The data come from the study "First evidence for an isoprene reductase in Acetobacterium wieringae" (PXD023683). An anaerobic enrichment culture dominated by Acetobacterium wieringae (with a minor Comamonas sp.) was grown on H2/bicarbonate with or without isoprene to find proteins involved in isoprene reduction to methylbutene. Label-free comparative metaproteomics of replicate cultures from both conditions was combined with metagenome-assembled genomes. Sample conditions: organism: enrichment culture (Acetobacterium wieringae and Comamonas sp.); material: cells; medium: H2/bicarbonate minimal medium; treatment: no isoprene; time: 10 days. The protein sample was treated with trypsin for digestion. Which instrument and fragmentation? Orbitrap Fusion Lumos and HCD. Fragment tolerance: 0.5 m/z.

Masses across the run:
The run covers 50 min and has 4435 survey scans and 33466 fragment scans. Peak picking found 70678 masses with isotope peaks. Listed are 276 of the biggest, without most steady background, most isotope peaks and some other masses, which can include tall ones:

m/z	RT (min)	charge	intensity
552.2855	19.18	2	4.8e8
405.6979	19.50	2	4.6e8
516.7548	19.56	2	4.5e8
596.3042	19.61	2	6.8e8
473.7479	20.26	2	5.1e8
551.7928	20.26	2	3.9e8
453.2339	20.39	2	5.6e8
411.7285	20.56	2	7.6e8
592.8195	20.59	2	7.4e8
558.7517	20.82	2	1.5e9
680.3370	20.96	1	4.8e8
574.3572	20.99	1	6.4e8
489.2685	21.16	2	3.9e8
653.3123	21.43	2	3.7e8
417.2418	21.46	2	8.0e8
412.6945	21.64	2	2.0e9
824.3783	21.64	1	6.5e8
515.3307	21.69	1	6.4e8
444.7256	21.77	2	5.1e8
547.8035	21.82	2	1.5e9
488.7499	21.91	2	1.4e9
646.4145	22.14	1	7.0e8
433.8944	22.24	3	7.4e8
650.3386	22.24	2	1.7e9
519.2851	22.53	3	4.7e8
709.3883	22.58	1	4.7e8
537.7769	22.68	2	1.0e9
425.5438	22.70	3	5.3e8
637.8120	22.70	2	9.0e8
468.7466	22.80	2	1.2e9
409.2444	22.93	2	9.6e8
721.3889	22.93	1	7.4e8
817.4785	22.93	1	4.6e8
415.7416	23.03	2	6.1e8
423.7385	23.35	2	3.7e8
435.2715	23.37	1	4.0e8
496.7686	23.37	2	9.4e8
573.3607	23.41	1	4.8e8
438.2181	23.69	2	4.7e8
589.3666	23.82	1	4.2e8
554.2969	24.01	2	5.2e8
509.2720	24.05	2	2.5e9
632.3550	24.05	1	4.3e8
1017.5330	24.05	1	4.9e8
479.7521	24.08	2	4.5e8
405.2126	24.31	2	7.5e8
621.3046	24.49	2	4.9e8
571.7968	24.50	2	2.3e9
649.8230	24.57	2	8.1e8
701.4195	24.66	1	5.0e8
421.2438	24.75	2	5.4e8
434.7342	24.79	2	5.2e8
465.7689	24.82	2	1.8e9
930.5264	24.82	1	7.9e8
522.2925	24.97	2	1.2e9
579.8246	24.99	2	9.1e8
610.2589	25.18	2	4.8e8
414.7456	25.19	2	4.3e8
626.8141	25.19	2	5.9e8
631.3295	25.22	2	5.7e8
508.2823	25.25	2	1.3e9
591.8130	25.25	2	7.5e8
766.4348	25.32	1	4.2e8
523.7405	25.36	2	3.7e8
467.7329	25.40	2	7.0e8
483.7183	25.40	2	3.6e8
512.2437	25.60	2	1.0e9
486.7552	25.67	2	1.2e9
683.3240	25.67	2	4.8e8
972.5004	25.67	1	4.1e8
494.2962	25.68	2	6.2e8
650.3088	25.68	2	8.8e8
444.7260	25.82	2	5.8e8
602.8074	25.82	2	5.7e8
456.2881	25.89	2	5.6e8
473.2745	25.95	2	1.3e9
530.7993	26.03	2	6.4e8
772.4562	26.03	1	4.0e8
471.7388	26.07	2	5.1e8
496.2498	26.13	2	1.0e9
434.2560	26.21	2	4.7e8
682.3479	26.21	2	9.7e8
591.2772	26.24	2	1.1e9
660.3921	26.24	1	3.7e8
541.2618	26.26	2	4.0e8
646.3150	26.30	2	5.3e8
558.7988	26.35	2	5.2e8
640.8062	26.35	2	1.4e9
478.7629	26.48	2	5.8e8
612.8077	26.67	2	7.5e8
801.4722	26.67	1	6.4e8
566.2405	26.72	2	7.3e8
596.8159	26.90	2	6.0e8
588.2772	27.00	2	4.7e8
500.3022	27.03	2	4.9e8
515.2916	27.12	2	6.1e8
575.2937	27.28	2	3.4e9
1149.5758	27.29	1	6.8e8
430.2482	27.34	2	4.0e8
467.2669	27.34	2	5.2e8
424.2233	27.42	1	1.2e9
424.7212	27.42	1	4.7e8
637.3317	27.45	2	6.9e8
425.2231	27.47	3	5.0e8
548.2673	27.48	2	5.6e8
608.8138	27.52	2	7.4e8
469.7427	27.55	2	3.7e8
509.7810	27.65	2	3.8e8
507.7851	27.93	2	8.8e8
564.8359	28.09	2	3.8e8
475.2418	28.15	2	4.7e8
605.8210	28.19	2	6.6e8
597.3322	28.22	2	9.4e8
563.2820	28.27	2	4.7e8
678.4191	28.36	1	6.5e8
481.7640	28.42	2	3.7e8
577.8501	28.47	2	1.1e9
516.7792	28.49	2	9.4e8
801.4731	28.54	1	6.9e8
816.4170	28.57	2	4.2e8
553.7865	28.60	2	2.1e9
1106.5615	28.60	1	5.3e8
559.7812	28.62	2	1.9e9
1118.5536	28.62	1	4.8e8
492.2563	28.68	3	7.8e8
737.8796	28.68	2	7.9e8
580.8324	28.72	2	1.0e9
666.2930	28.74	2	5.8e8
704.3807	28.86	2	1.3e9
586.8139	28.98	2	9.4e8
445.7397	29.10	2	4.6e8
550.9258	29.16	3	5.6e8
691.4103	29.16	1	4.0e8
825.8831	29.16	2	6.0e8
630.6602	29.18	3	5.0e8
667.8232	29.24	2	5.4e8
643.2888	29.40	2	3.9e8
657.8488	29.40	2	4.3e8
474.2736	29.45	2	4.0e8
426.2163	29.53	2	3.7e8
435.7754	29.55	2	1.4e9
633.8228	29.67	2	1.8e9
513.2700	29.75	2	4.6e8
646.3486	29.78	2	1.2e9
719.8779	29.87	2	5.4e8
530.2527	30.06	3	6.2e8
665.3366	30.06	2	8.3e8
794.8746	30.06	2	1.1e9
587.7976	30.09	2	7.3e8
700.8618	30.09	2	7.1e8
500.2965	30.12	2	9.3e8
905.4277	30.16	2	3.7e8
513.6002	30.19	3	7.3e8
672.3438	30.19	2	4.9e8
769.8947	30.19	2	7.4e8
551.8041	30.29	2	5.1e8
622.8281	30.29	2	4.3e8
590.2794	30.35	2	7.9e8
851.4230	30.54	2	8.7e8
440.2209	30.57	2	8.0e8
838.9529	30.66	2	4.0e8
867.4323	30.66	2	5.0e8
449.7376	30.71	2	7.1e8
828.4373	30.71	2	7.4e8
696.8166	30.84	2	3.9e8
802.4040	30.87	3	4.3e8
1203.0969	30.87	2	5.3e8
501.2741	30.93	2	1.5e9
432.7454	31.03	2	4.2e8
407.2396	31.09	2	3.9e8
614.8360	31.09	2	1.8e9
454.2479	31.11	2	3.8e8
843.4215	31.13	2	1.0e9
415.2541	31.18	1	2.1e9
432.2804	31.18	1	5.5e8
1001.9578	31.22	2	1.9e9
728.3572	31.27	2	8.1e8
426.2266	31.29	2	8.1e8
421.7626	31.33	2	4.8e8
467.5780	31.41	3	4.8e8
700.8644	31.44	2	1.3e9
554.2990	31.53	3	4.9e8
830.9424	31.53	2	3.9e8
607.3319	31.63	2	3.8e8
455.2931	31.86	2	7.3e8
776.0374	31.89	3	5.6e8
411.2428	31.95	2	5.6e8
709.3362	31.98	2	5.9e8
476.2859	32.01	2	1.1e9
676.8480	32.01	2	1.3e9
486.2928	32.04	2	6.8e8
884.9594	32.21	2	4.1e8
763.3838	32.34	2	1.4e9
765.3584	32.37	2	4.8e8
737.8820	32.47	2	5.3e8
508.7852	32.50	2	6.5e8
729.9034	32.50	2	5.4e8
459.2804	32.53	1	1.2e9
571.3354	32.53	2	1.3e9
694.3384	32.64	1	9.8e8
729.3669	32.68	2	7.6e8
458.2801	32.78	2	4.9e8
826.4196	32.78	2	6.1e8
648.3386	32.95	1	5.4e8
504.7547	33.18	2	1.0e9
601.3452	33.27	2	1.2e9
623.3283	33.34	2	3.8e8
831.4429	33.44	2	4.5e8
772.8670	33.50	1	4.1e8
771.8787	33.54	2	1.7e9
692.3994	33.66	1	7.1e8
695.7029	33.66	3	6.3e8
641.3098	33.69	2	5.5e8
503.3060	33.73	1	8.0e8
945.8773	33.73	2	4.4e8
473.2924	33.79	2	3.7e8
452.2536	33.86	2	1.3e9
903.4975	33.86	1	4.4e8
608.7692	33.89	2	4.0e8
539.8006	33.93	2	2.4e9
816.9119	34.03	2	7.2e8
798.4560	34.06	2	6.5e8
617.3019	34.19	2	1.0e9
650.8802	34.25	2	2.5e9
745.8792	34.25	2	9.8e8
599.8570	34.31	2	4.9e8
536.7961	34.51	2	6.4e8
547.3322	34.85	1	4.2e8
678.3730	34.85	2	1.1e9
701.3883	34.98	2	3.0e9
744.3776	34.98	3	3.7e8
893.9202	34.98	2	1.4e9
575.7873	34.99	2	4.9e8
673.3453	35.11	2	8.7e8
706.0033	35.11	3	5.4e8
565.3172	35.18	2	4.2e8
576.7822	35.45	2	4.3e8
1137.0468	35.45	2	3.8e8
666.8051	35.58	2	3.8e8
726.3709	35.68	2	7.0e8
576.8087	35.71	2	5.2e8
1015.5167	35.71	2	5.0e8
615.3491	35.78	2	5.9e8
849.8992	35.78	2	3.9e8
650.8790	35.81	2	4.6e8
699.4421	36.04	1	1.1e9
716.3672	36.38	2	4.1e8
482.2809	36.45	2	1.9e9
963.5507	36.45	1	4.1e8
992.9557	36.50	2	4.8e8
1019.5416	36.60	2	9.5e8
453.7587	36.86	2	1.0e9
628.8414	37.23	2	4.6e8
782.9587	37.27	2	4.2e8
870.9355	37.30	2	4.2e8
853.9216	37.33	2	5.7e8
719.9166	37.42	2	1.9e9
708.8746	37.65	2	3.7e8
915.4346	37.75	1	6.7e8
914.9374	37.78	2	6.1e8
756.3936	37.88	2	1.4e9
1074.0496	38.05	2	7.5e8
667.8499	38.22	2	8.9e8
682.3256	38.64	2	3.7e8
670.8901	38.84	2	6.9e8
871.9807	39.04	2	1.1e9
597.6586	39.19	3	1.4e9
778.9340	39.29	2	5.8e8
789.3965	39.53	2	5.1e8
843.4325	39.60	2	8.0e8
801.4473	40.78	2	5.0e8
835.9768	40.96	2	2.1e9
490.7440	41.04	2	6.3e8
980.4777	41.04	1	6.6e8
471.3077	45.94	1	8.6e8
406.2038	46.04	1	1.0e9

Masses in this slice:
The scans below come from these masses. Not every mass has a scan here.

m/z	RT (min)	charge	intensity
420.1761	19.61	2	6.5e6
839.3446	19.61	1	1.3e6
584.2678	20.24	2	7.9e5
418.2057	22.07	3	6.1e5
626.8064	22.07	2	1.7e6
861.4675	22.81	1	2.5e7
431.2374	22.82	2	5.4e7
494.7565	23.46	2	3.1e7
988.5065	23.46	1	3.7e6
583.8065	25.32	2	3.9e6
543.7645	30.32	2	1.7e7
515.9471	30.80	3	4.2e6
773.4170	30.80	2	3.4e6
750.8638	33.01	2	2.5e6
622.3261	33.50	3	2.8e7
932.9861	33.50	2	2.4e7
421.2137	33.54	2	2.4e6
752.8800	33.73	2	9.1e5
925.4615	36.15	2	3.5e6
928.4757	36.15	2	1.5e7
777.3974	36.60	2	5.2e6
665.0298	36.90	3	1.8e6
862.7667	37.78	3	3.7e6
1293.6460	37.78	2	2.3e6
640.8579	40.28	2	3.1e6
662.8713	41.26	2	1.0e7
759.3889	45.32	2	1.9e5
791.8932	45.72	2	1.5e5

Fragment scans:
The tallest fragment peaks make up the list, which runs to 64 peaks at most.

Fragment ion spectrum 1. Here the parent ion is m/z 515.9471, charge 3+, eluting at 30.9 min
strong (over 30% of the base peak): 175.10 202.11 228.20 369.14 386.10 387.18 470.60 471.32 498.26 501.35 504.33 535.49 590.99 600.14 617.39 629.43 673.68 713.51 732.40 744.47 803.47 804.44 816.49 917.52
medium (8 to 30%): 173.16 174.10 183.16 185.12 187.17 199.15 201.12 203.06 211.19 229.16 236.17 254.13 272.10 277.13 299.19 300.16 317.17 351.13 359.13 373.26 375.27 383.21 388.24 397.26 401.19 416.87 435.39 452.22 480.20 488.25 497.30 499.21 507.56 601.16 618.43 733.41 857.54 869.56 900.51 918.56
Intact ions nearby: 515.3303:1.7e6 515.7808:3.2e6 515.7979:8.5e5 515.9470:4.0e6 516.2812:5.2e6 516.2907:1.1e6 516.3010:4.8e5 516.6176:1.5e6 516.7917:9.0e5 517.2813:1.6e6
Putative peptide: EAFEEAGVLVKPTR (confidence 99%)
Fragment annotation:
* 600.14 = y11++ or y5
* 535.49 = y10++
* 470.60 = y9++
* 673.68 = y12++
* 713.51 = y6
* 175.10 = y1
* 501.35 = y4
* 435.39 = y8++
* 173.16 = a2
* 201.12 = b2
* 373.26 = y3
* 183.16 = b2-H2O
* 187.17 = y3++
* 869.56 = y8

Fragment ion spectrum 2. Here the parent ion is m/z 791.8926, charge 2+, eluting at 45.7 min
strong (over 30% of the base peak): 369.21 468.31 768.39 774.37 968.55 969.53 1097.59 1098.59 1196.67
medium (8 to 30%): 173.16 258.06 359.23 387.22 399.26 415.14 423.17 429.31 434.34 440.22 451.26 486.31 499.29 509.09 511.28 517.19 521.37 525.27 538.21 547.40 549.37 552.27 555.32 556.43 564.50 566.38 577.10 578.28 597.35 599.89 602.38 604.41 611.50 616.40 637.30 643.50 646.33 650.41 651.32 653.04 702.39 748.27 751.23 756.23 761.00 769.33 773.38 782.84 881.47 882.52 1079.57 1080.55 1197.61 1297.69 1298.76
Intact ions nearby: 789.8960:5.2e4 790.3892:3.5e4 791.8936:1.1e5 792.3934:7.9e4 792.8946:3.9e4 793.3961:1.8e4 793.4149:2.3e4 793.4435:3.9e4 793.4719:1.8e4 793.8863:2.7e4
Putative peptide: N(deam)GLTVESIMADYLR (confidence 99%)
Fragment annotation:
* 1097.59 = y9
* 968.55 = y8
* 1098.59 = y9 isotope
* 768.39 = y6
* 1196.67 = y10
* 468.31 = b5-H2O
* 369.21 = b4-H2O
* 969.53 = y8 isotope
* 1197.61 = y10 isotope
* 1297.69 = y11
* 451.26 = y3
* 881.47 = y7
* 387.22 = b4
* 637.30 = y5
* 1298.76 = y11 isotope
* 1079.57 = y9-H2O
* 597.35 = b6-H2O
* 549.37 = y9++ or y4-NH3
* 566.38 = y4
* 769.33 = y6 isotope
* 173.16 = b2
* 486.31 = b5
* 782.84 = precursor-H2O++
* 702.39 = b7
* 359.23 = a4
* 882.52 = y7 isotope

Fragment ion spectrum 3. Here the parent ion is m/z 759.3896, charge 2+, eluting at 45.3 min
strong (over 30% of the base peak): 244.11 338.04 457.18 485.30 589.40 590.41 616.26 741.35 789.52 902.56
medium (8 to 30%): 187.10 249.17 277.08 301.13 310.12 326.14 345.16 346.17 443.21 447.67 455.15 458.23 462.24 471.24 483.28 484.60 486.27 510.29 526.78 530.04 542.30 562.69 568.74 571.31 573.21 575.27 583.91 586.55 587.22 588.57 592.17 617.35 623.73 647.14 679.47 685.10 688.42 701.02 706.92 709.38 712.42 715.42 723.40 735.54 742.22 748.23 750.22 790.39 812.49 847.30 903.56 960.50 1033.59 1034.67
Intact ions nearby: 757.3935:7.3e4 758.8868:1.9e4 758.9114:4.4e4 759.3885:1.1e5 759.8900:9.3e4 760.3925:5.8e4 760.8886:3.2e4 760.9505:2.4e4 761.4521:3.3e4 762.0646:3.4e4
Putative peptide: (pyro)-QPEFMLTVPFTPK (confidence 99%)
Fragment annotation:
* 485.30 = b4
* 589.40 = y5
* 902.56 = y8
* 457.18 = a4
* 338.04 = b3
* 789.52 = y7
* 244.11 = y2
* 616.26 = b5
* 590.41 = y5 isotope
* 486.27 = b4 isotope
* 903.56 = y8 isotope
* 688.42 = y6
* 1033.59 = y9
* 310.12 = a3
* 790.39 = y7 isotope
* 345.16 = y3
* 571.31 = y5-H2O
* 1034.67 = y9 isotope

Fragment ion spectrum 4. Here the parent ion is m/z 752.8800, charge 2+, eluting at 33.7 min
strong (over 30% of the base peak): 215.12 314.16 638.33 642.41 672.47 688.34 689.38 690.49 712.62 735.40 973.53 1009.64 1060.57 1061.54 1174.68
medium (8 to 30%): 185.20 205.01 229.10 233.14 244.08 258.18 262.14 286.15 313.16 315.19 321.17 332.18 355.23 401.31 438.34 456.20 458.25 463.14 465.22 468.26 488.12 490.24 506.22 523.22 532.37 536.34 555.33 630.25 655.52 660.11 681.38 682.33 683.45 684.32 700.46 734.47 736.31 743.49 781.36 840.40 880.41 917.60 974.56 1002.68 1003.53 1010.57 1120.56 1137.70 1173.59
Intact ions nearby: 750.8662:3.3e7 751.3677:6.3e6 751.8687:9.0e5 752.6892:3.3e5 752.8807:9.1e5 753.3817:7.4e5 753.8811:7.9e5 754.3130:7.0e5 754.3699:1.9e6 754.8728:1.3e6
Putative peptide: MTVLSPADAIETEK (confidence 99%)
Fragment annotation:
* 973.53 = y9
* 314.16 = b3-H2O
* 1060.57 = y10
* 215.12 = b2-H2O
* 690.49 = y6
* 1061.54 = y10 isotope
* 1173.59 = y11
* 332.18 = b3
* 506.22 = y4
* 233.14 = b2
* 974.56 = y9 isotope
* 682.33 = b7-H2O
* 532.37 = b5
* 700.46 = b7
* 258.18 = y2-H2O

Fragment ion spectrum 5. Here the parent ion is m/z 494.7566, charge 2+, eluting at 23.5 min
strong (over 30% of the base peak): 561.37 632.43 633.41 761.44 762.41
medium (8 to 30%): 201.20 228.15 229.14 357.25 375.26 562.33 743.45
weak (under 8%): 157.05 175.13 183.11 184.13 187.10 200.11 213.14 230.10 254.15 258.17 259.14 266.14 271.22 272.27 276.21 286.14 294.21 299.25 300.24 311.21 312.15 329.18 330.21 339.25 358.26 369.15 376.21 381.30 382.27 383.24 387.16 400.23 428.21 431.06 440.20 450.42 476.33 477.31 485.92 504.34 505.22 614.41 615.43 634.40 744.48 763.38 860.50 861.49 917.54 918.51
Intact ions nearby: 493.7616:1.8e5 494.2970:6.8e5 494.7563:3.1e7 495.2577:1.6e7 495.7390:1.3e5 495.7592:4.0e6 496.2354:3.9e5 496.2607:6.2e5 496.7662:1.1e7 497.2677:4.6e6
Putative peptide: AGVEAGEVTR (confidence 99%)
Fragment annotation:
* 761.44 = y7
* 632.43 = y6
* 561.37 = y5
* 762.41 = y7 isotope
* 633.41 = y6 isotope
* 562.33 = y5 isotope
* 743.45 = y7-H2O
* 228.15 = b3
* 375.26 = y3
* 357.25 = b4
* 329.18 = a4
* 860.50 = y8
* 504.34 = y4
* 917.54 = y9
* 276.21 = y2
* 485.92 = precursor-H2O++
* 175.13 = y1
* 918.51 = y9 isotope
* 400.23 = a5
* 258.17 = y2-H2O
* 376.21 = y3 isotope
* 861.49 = y8 isotope
* 428.21 = b5
* 200.11 = a3
* 339.25 = b4-H2O
* 505.22 = y4 isotope

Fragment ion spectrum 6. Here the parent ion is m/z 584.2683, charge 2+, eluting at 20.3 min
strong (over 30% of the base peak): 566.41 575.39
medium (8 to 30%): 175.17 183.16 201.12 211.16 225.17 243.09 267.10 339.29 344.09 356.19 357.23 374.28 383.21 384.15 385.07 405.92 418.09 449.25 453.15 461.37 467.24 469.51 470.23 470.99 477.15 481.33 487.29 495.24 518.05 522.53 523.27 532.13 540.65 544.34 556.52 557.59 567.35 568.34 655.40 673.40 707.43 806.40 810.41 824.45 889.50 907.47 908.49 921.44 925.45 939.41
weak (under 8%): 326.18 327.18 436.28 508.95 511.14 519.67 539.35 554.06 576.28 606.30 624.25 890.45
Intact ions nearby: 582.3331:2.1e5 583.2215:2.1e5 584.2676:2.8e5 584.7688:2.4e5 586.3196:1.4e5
Putative peptide: EVEHETVTHS (confidence 99%)
Fragment annotation:
* 575.39 = precursor-H2O++
* 907.47 = b8-H2O
* 470.23 = y8++
* 201.12 = a2
* 405.92 = y7++
* 908.49 = b8-H2O isotope
* 939.41 = y8
* 243.09 = y2
* 810.41 = y7
* 495.24 = b4
* 925.45 = b8
* 544.34 = y5
* 806.40 = b7-H2O
* 477.15 = b4-H2O
* 824.45 = b7
* 467.24 = a4
* 211.16 = b2-H2O
* 673.40 = y6
* 921.44 = y8-H2O
* 344.09 = y3
* 519.67 = y9++
* 326.18 = y3-H2O
* 624.25 = b5
* 606.30 = b5-H2O

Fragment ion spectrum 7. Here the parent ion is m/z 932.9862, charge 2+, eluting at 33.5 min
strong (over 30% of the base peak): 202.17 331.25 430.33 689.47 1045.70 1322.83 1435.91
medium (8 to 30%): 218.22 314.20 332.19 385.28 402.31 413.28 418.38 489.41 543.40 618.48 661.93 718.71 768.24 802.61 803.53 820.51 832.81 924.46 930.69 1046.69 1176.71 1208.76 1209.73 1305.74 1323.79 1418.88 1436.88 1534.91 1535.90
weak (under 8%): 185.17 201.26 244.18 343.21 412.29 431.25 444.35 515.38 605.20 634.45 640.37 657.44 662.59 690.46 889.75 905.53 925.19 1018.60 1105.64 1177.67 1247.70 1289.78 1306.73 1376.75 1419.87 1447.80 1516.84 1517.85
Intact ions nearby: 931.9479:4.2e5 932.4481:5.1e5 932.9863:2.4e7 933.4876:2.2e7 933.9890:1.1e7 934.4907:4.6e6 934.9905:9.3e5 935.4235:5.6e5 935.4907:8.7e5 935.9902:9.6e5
Putative peptide: SNEVLNYDKIAEASLAK (confidence 99%)
Fragment annotation:
* 331.25 = b3
* 1322.83 = y12
* 1435.91 = y13
* 430.33 = b4
* 689.47 = y7
* 202.17 = b2
* 1045.70 = y10
* 1208.76 = y11
* 1436.88 = y13 isotope
* 1323.79 = y12 isotope
* 718.71 = y13++
* 768.24 = y14++ or b14++
* 218.22 = y2
* 930.69 = y9
* 802.61 = y8
* 489.41 = y5
* 1176.71 = b10
* 1046.69 = y10 isotope
* 1534.91 = y14 or b14
* 418.38 = y4
* 618.48 = y6
* 1209.73 = y11 isotope
* 314.20 = b3-NH3
* 543.40 = b5
* 1305.74 = y12-NH3
* 832.81 = y15++
* 413.28 = b4-NH3
* 1418.88 = y13-NH3
* 661.93 = y12++
* 402.31 = a4
* 820.51 = b7
* 1177.67 = b10 isotope
* 1247.70 = b11
* 690.46 = y7 isotope
* 1516.84 = b14-H2O
* 185.17 = b2-NH3
* 1376.75 = b12
* 201.26 = y2-NH3
* 515.38 = a5
* 1306.73 = y12-NH3 isotope
* 889.75 = y16++
* 431.25 = b4 isotope
* 657.44 = b6
* 412.29 = b4-H2O
* 605.20 = y11++
* 1447.80 = b13
* 640.37 = b6-NH3

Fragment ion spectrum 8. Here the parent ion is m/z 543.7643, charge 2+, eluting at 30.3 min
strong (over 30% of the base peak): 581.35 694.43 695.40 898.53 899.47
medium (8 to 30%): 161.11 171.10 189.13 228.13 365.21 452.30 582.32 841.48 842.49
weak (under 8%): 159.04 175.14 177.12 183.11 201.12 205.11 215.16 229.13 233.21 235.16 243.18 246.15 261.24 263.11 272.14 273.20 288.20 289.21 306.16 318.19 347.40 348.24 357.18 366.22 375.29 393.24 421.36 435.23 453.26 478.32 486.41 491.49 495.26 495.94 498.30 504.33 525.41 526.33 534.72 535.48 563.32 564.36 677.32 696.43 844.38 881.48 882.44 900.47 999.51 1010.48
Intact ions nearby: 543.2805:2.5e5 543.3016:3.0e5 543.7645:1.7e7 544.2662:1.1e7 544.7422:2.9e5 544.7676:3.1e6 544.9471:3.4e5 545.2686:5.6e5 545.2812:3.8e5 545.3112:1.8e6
Putative peptide: STGFLEYNR (confidence 99%)
Fragment annotation:
* 898.53 = y7
* 694.43 = y5
* 581.35 = y4
* 899.47 = y7 isotope
* 695.40 = y5 isotope
* 452.30 = y3
* 841.48 = y6
* 228.13 = b3-H2O
* 161.11 = a2
* 582.32 = y4 isotope
* 189.13 = b2
* 365.21 = a4
* 842.49 = y6 isotope
* 171.10 = b2-H2O
* 246.15 = b3
* 453.26 = y3 isotope
* 393.24 = b4
* 289.21 = y2
* 175.14 = y1
* 881.48 = y7-NH3
* 563.32 = y4-H2O
* 272.14 = y2-NH3
* 375.29 = b4-H2O
* 435.23 = y3-NH3
* 677.32 = y5-NH3
* 478.32 = a5
* 421.36 = y6++
* 882.44 = y7-NH3 isotope

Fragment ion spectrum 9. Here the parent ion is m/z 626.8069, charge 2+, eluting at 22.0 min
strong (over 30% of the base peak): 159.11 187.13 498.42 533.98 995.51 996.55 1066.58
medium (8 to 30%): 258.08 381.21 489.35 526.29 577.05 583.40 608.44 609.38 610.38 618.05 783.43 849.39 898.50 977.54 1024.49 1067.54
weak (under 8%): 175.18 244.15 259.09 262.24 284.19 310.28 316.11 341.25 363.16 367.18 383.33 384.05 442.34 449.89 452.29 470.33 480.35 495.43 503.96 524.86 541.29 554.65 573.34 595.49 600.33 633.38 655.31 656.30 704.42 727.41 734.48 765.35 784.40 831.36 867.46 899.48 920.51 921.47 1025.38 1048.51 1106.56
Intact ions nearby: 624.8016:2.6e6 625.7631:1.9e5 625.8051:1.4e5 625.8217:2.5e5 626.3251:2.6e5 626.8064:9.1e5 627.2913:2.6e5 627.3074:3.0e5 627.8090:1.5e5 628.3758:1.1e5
Putative peptide: SVAPDKEYTDK (confidence 99%)
Fragment annotation:
* 498.42 = y8++
* 533.98 = y9++
* 995.51 = y8
* 187.13 = b2
* 159.11 = a2
* 996.55 = y8 isotope
* 1066.58 = y9
* 1067.54 = y9 isotope
* 898.50 = y7
* 783.43 = y6
* 526.29 = y4
* 258.08 = b3
* 489.35 = y8-H2O++
* 977.54 = y8-H2O
* 583.40 = y10++
* 618.05 = precursor-H2O++
* 262.24 = y2
* 899.48 = y7 isotope
* 452.29 = b5-H2O
* 1048.51 = y9-H2O
* 244.15 = y2-H2O
* 1106.56 = b10
* 655.31 = y5
* 470.33 = b5
* 727.41 = b7
* 765.35 = y6-H2O
* 449.89 = y7++
* 363.16 = y3
* 784.40 = y6 isotope

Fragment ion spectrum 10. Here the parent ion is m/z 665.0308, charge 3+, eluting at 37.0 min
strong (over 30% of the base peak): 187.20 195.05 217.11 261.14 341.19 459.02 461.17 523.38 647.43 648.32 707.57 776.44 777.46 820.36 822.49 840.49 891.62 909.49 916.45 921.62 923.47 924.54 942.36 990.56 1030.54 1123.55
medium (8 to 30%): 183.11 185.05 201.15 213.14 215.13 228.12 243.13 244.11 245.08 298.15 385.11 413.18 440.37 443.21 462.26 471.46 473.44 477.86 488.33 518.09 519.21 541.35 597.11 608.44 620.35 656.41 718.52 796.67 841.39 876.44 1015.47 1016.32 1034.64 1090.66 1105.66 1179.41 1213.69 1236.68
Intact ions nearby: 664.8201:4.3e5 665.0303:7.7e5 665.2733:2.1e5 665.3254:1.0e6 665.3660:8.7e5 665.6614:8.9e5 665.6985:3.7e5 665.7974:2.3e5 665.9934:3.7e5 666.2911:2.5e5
Putative peptide: EALNLVM(ox)TALVDPAHGVVK (confidence 99%)
Fragment annotation:
* 822.49 = y8
* 707.57 = y7
* 461.17 = y9++
* 921.62 = y9
* 840.49 = y16++
* 183.11 = b2-H2O
* 1034.64 = y10
* 471.46 = b9-H2O++
* 201.15 = b2
* 1105.66 = y11
* 541.35 = b5
* 796.67 = b15++
* 518.09 = y10++

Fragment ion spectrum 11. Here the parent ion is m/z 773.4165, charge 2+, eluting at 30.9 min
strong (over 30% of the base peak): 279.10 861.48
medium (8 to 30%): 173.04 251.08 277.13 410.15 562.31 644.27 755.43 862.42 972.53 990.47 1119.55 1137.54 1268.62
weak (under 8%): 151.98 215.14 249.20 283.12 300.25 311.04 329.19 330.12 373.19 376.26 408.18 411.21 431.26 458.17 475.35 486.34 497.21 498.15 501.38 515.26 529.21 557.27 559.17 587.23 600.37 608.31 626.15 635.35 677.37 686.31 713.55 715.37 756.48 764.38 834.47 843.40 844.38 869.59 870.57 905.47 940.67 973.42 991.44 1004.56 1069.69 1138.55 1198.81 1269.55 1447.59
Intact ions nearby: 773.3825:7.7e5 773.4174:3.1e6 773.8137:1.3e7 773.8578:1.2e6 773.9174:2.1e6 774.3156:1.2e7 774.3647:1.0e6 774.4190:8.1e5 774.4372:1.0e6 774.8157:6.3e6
Same neutral mass as scan 1, at another charge and at about the same time. Shared peaks include that scan's y3, y4, y6 and y8.
Putative peptide: EAFEEAGVLVKPTR (confidence 80%) or EFAEEAGVLVKPTR (confidence 5%)
Fragment annotation, taking the likeliest candidate:
* 173.04 = a2
* 764.38 = precursor-H2O++
* 940.67 = y9
* 869.59 = y8
* 677.37 = b6
* 713.55 = y6
* 1069.69 = y10
* 870.57 = y8 isotope
* 373.19 = y3
* 600.37 = y5
* 1198.81 = y11
* 501.38 = y4

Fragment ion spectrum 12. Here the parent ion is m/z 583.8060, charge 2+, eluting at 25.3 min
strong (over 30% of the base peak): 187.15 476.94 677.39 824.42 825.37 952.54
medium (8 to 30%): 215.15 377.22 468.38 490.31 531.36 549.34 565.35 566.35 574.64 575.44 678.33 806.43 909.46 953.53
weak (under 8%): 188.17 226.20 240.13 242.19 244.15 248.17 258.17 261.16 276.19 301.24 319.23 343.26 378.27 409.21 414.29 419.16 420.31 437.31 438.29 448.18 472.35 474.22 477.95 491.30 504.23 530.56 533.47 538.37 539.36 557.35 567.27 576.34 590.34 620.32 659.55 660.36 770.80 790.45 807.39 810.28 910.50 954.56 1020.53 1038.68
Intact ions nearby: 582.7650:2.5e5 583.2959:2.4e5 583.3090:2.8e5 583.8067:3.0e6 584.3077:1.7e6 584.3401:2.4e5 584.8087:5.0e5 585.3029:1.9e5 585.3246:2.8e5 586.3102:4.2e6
Putative peptide: TIKFGAGDTEK (confidence 99%)
Fragment annotation:
* 824.42 = y8
* 476.94 = y9++
* 677.39 = y7
* 952.54 = y9
* 187.15 = a2
* 825.37 = y8 isotope
* 953.53 = y9 isotope
* 678.33 = y7 isotope
* 377.22 = y3
* 806.43 = y8-H2O
* 574.64 = precursor-H2O++
* 549.34 = y5
* 490.31 = b4
* 215.15 = b2
* 531.36 = y5-H2O
* 620.32 = y6
* 276.19 = y2
* 258.17 = y2-H2O
* 343.26 = b3
* 1020.53 = b10
* 378.27 = y3 isotope
* 474.22 = y4-H2O
* 491.30 = b4 isotope
* 472.35 = b4-H2O
* 790.45 = b8

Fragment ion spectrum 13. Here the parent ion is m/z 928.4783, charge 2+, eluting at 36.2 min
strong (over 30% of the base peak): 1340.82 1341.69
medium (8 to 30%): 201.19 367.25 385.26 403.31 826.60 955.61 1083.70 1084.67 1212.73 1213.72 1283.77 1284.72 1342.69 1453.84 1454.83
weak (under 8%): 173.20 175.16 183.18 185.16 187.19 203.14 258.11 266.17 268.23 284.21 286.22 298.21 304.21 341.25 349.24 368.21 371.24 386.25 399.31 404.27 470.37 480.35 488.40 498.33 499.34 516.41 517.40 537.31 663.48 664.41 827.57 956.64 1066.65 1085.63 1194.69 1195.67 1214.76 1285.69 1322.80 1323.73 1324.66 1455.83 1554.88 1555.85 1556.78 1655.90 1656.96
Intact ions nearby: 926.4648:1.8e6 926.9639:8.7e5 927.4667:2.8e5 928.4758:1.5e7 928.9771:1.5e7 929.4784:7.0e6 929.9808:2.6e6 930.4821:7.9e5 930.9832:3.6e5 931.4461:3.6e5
Putative peptide: VTTTIGAEQEYFLVER (confidence 99%)
Fragment annotation:
* 1340.82 = y11
* 1341.69 = y11 isotope
* 1212.73 = y9
* 1083.70 = y8
* 385.26 = b4-H2O
* 1283.77 = y10
* 1453.84 = y12 or b13
* 1213.72 = y9 isotope
* 1284.72 = y10 isotope
* 826.60 = y6
* 955.61 = y7
* 1084.67 = y8 isotope
* 403.31 = y3 or b4
* 201.19 = b2
* 663.48 = y5
* 1555.85 = y13 isotope
* 304.21 = y2
* 1554.88 = y13
* 175.16 = y1
* 827.57 = y6 isotope
* 284.21 = b3-H2O
* 956.64 = y7 isotope
* 286.22 = y2-H2O
* 1655.90 = y14
* 1656.96 = y14 isotope
* 183.18 = b2-H2O
* 173.20 = a2
* 1066.65 = y8-NH3
* 1194.69 = y9-H2O
* 664.41 = y5 isotope
* 488.40 = a5

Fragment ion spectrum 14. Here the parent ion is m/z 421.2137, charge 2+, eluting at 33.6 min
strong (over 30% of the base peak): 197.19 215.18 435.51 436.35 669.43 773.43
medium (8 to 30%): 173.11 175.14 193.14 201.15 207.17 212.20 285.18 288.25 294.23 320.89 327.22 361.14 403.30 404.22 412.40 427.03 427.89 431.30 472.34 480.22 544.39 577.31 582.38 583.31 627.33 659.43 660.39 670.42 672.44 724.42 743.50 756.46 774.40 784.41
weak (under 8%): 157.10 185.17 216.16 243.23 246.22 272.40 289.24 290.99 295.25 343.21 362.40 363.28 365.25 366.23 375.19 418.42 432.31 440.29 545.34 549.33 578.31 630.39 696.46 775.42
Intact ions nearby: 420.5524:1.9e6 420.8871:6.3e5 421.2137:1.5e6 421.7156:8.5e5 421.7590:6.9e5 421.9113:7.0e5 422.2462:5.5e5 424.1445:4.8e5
Putative peptide: GDSFFLR (confidence 99%)
Fragment annotation:
* 435.51 = y3
* 669.43 = y5
* 175.14 = y1
* 582.38 = y4
* 173.11 = b2
* 670.42 = y5 isotope
* 288.25 = y2
* 583.31 = y4 isotope
* 412.40 = precursor-H2O++
* 784.41 = y6
* 157.10 = y1-H2O

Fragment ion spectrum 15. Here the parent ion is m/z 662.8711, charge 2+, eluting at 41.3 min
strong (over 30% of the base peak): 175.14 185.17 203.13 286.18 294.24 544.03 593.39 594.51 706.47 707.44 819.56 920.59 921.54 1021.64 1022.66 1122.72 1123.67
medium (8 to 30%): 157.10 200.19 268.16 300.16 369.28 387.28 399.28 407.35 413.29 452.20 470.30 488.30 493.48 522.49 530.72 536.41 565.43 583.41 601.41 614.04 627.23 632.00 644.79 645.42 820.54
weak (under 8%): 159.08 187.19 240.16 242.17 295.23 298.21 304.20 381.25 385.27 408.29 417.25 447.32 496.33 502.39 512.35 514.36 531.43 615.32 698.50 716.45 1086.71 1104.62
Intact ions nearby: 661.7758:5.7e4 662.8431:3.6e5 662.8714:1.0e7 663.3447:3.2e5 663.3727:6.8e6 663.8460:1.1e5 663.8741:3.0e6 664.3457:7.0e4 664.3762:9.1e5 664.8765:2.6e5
Putative peptide: TTTTTLLGEIFK (confidence 50%) or TTTTTLLGELFK (confidence 50%)
Fragment annotation, taking the likeliest candidate:
* 1122.72 = y10
* 920.59 = y8
* 706.47 = y6
* 593.39 = y5
* 1021.64 = y9
* 819.56 = y7
* 1123.67 = y10 isotope
* 175.14 = a2
* 203.13 = b2
* 185.17 = b2-H2O
* 286.18 = b3-H2O
* 921.54 = y8 isotope
* 1022.66 = y9 isotope
* 294.24 = y2
* 707.44 = y6 isotope
* 820.54 = y7 isotope
* 407.35 = y3
* 387.28 = b4-H2O
* 488.30 = b5-H2O
* 536.41 = y4
* 601.41 = b6-H2O
* 408.29 = y3 isotope
* 1104.62 = y10-H2O
* 502.39 = y9-H2O++
* 304.20 = b3

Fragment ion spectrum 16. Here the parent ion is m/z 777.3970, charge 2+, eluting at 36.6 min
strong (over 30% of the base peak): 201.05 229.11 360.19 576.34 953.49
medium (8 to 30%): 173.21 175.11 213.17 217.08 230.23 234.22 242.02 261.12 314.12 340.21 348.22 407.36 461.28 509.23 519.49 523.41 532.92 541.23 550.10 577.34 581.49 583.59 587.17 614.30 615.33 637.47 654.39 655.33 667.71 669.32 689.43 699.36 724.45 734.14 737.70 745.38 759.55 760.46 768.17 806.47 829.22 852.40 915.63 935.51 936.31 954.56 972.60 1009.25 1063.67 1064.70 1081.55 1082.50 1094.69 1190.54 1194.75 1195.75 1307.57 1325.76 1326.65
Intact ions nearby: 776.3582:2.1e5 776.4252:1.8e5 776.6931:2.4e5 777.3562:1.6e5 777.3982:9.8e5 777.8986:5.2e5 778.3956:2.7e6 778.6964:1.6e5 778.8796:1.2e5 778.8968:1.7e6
Putative peptide: VEMLQTYIDLNSK (confidence 99%)
Fragment annotation:
* 229.11 = b2
* 953.49 = y8
* 576.34 = y5
* 201.05 = a2
* 360.19 = b3
* 461.28 = y4
* 348.22 = y3
* 852.40 = y7
* 689.43 = y6
* 1081.55 = y9
* 1194.75 = y10
* 954.56 = y8 isotope
* 577.34 = y5 isotope
* 234.22 = y2
* 1195.75 = y10 isotope
* 935.51 = y8-H2O
* 1325.76 = y11

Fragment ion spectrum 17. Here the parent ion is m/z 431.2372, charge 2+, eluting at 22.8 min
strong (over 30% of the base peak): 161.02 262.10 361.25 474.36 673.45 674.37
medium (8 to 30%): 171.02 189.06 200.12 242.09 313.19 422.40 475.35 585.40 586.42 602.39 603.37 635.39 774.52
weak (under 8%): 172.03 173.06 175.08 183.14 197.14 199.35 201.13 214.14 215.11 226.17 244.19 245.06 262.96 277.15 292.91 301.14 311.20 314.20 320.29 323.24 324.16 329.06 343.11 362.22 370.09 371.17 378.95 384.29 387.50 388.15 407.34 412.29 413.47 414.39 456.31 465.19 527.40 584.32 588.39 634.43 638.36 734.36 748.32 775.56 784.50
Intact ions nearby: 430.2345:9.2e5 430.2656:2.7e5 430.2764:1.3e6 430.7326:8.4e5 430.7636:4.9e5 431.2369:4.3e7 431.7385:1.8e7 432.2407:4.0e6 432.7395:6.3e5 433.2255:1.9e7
Putative peptide: STAQIVDK (confidence 99%)
Fragment annotation:
* 673.45 = y6
* 674.37 = y6 isotope
* 361.25 = y3
* 161.02 = a2
* 474.36 = y4
* 262.10 = y2
* 171.02 = b2-H2O
* 585.40 = y5-NH3
* 189.06 = b2
* 602.39 = y5
* 242.09 = b3-H2O
* 422.40 = precursor-H2O++
* 774.52 = y7
* 586.42 = y5-NH3 isotope
* 603.37 = y5 isotope
* 362.22 = y3 isotope
* 244.19 = y2-H2O
* 456.31 = y4-H2O
* 388.15 = b4
* 775.56 = y7 isotope

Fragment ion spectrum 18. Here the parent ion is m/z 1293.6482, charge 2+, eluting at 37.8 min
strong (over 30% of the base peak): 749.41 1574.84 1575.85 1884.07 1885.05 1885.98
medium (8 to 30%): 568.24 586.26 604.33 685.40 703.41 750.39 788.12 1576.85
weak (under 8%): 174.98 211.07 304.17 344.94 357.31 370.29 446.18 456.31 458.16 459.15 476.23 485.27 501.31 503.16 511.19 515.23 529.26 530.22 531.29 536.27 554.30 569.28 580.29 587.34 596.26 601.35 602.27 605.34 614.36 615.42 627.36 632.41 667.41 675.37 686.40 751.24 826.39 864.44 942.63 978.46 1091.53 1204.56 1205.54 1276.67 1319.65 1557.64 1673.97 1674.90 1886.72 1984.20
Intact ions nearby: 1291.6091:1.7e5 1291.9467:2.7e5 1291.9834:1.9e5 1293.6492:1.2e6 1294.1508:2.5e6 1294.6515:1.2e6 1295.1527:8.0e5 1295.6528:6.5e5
Putative peptide: TTMAAAGVPIVPGTDIINDPNEAYR (confidence 99%)
Fragment annotation:
* 1885.05 = y17 isotope
* 1884.07 = y17
* 749.41 = y6
* 1574.84 = y14
* 1575.85 = y14 isotope
* 750.39 = y6 isotope
* 586.26 = b7-H2O
* 604.33 = b7
* 685.40 = b8-H2O
* 788.12 = y14++
* 703.41 = b8
* 1673.97 = y15
* 1204.56 = y10
* 978.46 = y8
* 1674.90 = y15 isotope
* 476.23 = b5
* 458.16 = b5-H2O
* 529.26 = b6-H2O
* 1205.54 = y10 isotope
* 605.34 = b7 isotope
* 864.44 = y7
* 675.37 = a8
* 942.63 = y17++
* 1319.65 = y11
* 1091.53 = y9

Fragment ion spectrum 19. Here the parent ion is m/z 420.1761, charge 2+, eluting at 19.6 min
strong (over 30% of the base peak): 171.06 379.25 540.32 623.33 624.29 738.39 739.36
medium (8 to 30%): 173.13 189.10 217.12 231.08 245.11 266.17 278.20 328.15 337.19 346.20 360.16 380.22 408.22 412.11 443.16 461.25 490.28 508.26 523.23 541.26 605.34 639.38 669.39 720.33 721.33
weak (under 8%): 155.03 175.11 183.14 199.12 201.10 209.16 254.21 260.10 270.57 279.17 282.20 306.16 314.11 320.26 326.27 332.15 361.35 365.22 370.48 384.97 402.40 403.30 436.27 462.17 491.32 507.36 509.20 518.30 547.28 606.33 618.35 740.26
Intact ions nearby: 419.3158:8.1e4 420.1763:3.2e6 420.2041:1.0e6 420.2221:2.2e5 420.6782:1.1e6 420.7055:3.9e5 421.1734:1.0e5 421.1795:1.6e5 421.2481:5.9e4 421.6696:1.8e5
Putative peptide: TDDETMK (confidence 99%)
Fragment annotation:
* 738.39 = y6
* 623.33 = y5
* 739.36 = y6 isotope
* 379.25 = y3
* 624.29 = y5 isotope
* 278.20 = y2
* 189.10 = a2
* 217.12 = b2
* 508.26 = y4
* 443.16 = b4-H2O
* 461.25 = b4
* 720.33 = y6-H2O
* 490.28 = y4-H2O
* 380.22 = y3 isotope
* 605.34 = y5-H2O
* 199.12 = b2-H2O
* 509.20 = y4 isotope
* 332.15 = b3
* 314.11 = b3-H2O
* 462.17 = b4 isotope

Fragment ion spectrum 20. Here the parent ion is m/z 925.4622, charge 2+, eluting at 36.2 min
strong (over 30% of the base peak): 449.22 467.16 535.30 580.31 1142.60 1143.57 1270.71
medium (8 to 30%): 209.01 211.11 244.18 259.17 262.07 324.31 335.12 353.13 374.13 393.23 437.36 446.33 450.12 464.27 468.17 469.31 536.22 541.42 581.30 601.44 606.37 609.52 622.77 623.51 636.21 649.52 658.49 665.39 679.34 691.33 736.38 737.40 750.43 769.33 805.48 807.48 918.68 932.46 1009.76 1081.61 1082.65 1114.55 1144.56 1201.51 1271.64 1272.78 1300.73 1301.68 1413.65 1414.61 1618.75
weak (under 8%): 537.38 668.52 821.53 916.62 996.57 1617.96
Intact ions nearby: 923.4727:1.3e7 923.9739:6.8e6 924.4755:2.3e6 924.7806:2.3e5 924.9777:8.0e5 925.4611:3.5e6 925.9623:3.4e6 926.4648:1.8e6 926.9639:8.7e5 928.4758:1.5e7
Putative peptide: (pyro)-QPGSNIKPLYYAAAMDK (confidence 99%)
Fragment annotation:
* 1142.60 = y10
* 467.16 = b5
* 1143.57 = y10 isotope
* 580.31 = b6
* 449.22 = b5-H2O
* 535.30 = y5
* 1270.71 = y11
* 464.27 = y4
* 1081.61 = b10
* 658.49 = b12++
* 262.07 = y2
* 581.30 = b6 isotope
* 1271.64 = y11 isotope
* 606.37 = y6
* 393.23 = y3
* 468.17 = b5 isotope
* 932.46 = y8
* 769.33 = y7
* 536.22 = y5 isotope
* 918.68 = b9
* 541.42 = b10++
* 353.13 = b4
* 209.01 = b2
* 691.33 = b7-NH3
* 805.48 = b8
* 446.33 = y4-H2O
* 244.18 = y2-H2O
* 335.12 = b4-H2O
* 821.53 = y15++
* 916.62 = precursor-H2O++

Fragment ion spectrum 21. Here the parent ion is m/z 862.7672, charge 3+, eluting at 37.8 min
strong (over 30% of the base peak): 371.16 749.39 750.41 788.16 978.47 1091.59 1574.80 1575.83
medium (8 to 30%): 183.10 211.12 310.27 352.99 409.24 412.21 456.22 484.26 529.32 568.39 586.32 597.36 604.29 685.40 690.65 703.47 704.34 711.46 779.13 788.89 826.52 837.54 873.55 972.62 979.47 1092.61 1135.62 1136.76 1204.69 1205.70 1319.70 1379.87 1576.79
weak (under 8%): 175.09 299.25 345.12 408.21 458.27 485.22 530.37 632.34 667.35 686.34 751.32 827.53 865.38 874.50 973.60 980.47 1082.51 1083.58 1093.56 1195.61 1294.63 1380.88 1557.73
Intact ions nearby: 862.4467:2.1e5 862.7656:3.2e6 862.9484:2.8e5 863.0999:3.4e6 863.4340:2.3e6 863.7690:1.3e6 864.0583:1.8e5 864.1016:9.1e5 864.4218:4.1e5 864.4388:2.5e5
Same neutral mass as scan 18, in a different charge state and at about the same time. Shared peaks include that scan's b8, y6, y8, y9, y10, y11, y14 and y14++.
Putative peptide: TTMAAAGVPIVPGTDIINDPNEAYR (confidence 90%)
Fragment annotation:
* 749.39 = y6
* 788.16 = y14++
* 978.47 = y8
* 1091.59 = y9
* 1574.80 = y14
* 1575.83 = y14 isotope
* 750.41 = y6 isotope
* 979.47 = y8 isotope
* 703.47 = b8
* 1092.61 = y9 isotope
* 779.13 = y14-H2O++
* 586.32 = b7-H2O
* 1204.69 = y10
* 529.32 = b6-H2O
* 1205.70 = y10 isotope
* 837.54 = y15++
* 704.34 = b8 isotope
* 685.40 = b8-H2O
* 409.24 = y3
* 1319.70 = y11
* 604.29 = b7
* 1082.51 = y21-H2O++
* 458.27 = b5-H2O
* 1557.73 = y14-NH3

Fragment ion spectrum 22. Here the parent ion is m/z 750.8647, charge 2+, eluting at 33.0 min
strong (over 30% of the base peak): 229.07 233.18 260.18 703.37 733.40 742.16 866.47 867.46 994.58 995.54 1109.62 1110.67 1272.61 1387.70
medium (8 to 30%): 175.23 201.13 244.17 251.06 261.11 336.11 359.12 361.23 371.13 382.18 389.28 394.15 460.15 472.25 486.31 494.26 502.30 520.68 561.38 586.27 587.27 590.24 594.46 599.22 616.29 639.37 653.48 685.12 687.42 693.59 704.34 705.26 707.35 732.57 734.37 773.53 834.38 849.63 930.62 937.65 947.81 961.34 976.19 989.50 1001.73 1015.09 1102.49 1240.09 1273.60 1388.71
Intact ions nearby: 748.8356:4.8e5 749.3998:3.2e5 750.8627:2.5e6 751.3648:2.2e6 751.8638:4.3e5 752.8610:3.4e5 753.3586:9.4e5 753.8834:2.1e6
Putative peptide: IDYDGAYSNLEIK (confidence 99%)
Fragment annotation:
* 866.47 = y7
* 994.58 = y9
* 703.37 = y6
* 1109.62 = y10
* 1110.67 = y10 isotope
* 229.07 = b2
* 995.54 = y9 isotope
* 1272.61 = y11
* 867.46 = y7 isotope
* 260.18 = y2
* 742.16 = precursor-H2O++
* 1387.70 = y12
* 1273.60 = y11 isotope
* 201.13 = a2
* 937.65 = y8
* 1388.71 = y12 isotope
* 616.29 = y5
* 502.30 = y4
* 389.28 = y3
* 704.34 = y6 isotope

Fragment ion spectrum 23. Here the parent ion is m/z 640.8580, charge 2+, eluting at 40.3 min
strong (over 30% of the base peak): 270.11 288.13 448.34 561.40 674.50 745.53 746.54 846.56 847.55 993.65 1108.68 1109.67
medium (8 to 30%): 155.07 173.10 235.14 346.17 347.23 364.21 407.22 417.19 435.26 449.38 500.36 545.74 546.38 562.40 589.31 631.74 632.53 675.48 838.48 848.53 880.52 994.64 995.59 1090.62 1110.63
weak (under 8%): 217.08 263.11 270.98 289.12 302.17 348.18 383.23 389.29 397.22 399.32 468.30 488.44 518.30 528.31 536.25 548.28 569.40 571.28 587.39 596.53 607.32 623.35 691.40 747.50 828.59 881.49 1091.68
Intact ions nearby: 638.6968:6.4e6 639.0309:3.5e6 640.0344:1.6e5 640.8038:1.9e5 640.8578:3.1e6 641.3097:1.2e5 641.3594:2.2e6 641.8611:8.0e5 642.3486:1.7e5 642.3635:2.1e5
Putative peptide: ATDFTAILTSIK (confidence 99%)
Fragment annotation:
* 846.56 = y8
* 745.53 = y7
* 1108.68 = y10
* 993.65 = y9
* 561.40 = y5
* 270.11 = b3-H2O
* 847.55 = y8 isotope
* 1109.67 = y10 isotope
* 674.50 = y6
* 448.34 = y4
* 288.13 = b3
* 746.54 = y7 isotope
* 173.10 = b2
* 994.64 = y9 isotope
* 347.23 = y3
* 155.07 = b2-H2O
* 675.48 = y6 isotope
* 562.40 = y5 isotope
* 407.22 = a4
* 435.26 = b4
* 417.19 = b4-H2O
* 631.74 = precursor-H2O++
* 589.31 = b6-H2O
* 449.38 = y4 isotope
* 1090.62 = y10-H2O
* 518.30 = b5-H2O
* 488.44 = y9-H2O++
* 536.25 = b5
* 828.59 = y8-H2O
* 607.32 = b6

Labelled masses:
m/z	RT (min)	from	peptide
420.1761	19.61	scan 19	TDDETMK
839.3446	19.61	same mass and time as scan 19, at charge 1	TDDETMK
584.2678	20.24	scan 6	EVEHETVTHS
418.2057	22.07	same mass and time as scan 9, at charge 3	SVAPDKEYTDK
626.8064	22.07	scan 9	SVAPDKEYTDK
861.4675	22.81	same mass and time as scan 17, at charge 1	STAQIVDK
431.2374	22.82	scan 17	STAQIVDK
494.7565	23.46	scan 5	AGVEAGEVTR
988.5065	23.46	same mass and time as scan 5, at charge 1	AGVEAGEVTR
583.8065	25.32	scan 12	TIKFGAGDTEK
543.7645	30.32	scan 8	STGFLEYNR
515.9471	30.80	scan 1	EAFEEAGVLVKPTR
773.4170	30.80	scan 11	EAFEEAGVLVKPTR (uncertain)
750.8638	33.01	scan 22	IDYDGAYSNLEIK
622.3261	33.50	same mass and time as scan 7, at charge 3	SNEVLNYDKIAEASLAK
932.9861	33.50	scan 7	SNEVLNYDKIAEASLAK
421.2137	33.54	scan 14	GDSFFLR
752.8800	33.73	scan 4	MTVLSPADAIETEK
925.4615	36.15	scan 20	(pyro)-QPGSNIKPLYYAAAMDK
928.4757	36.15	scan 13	VTTTIGAEQEYFLVER
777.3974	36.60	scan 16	VEMLQTYIDLNSK
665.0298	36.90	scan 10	EALNLVM(ox)TALVDPAHGVVK
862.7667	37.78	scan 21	TTMAAAGVPIVPGTDIINDPNEAYR
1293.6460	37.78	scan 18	TTMAAAGVPIVPGTDIINDPNEAYR
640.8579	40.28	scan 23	ATDFTAILTSIK
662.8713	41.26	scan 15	TTTTTLLGEIFK (I or L uncertain)
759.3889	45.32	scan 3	(pyro)-QPEFMLTVPFTPK
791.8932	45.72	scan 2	N(deam)GLTVESIMADYLR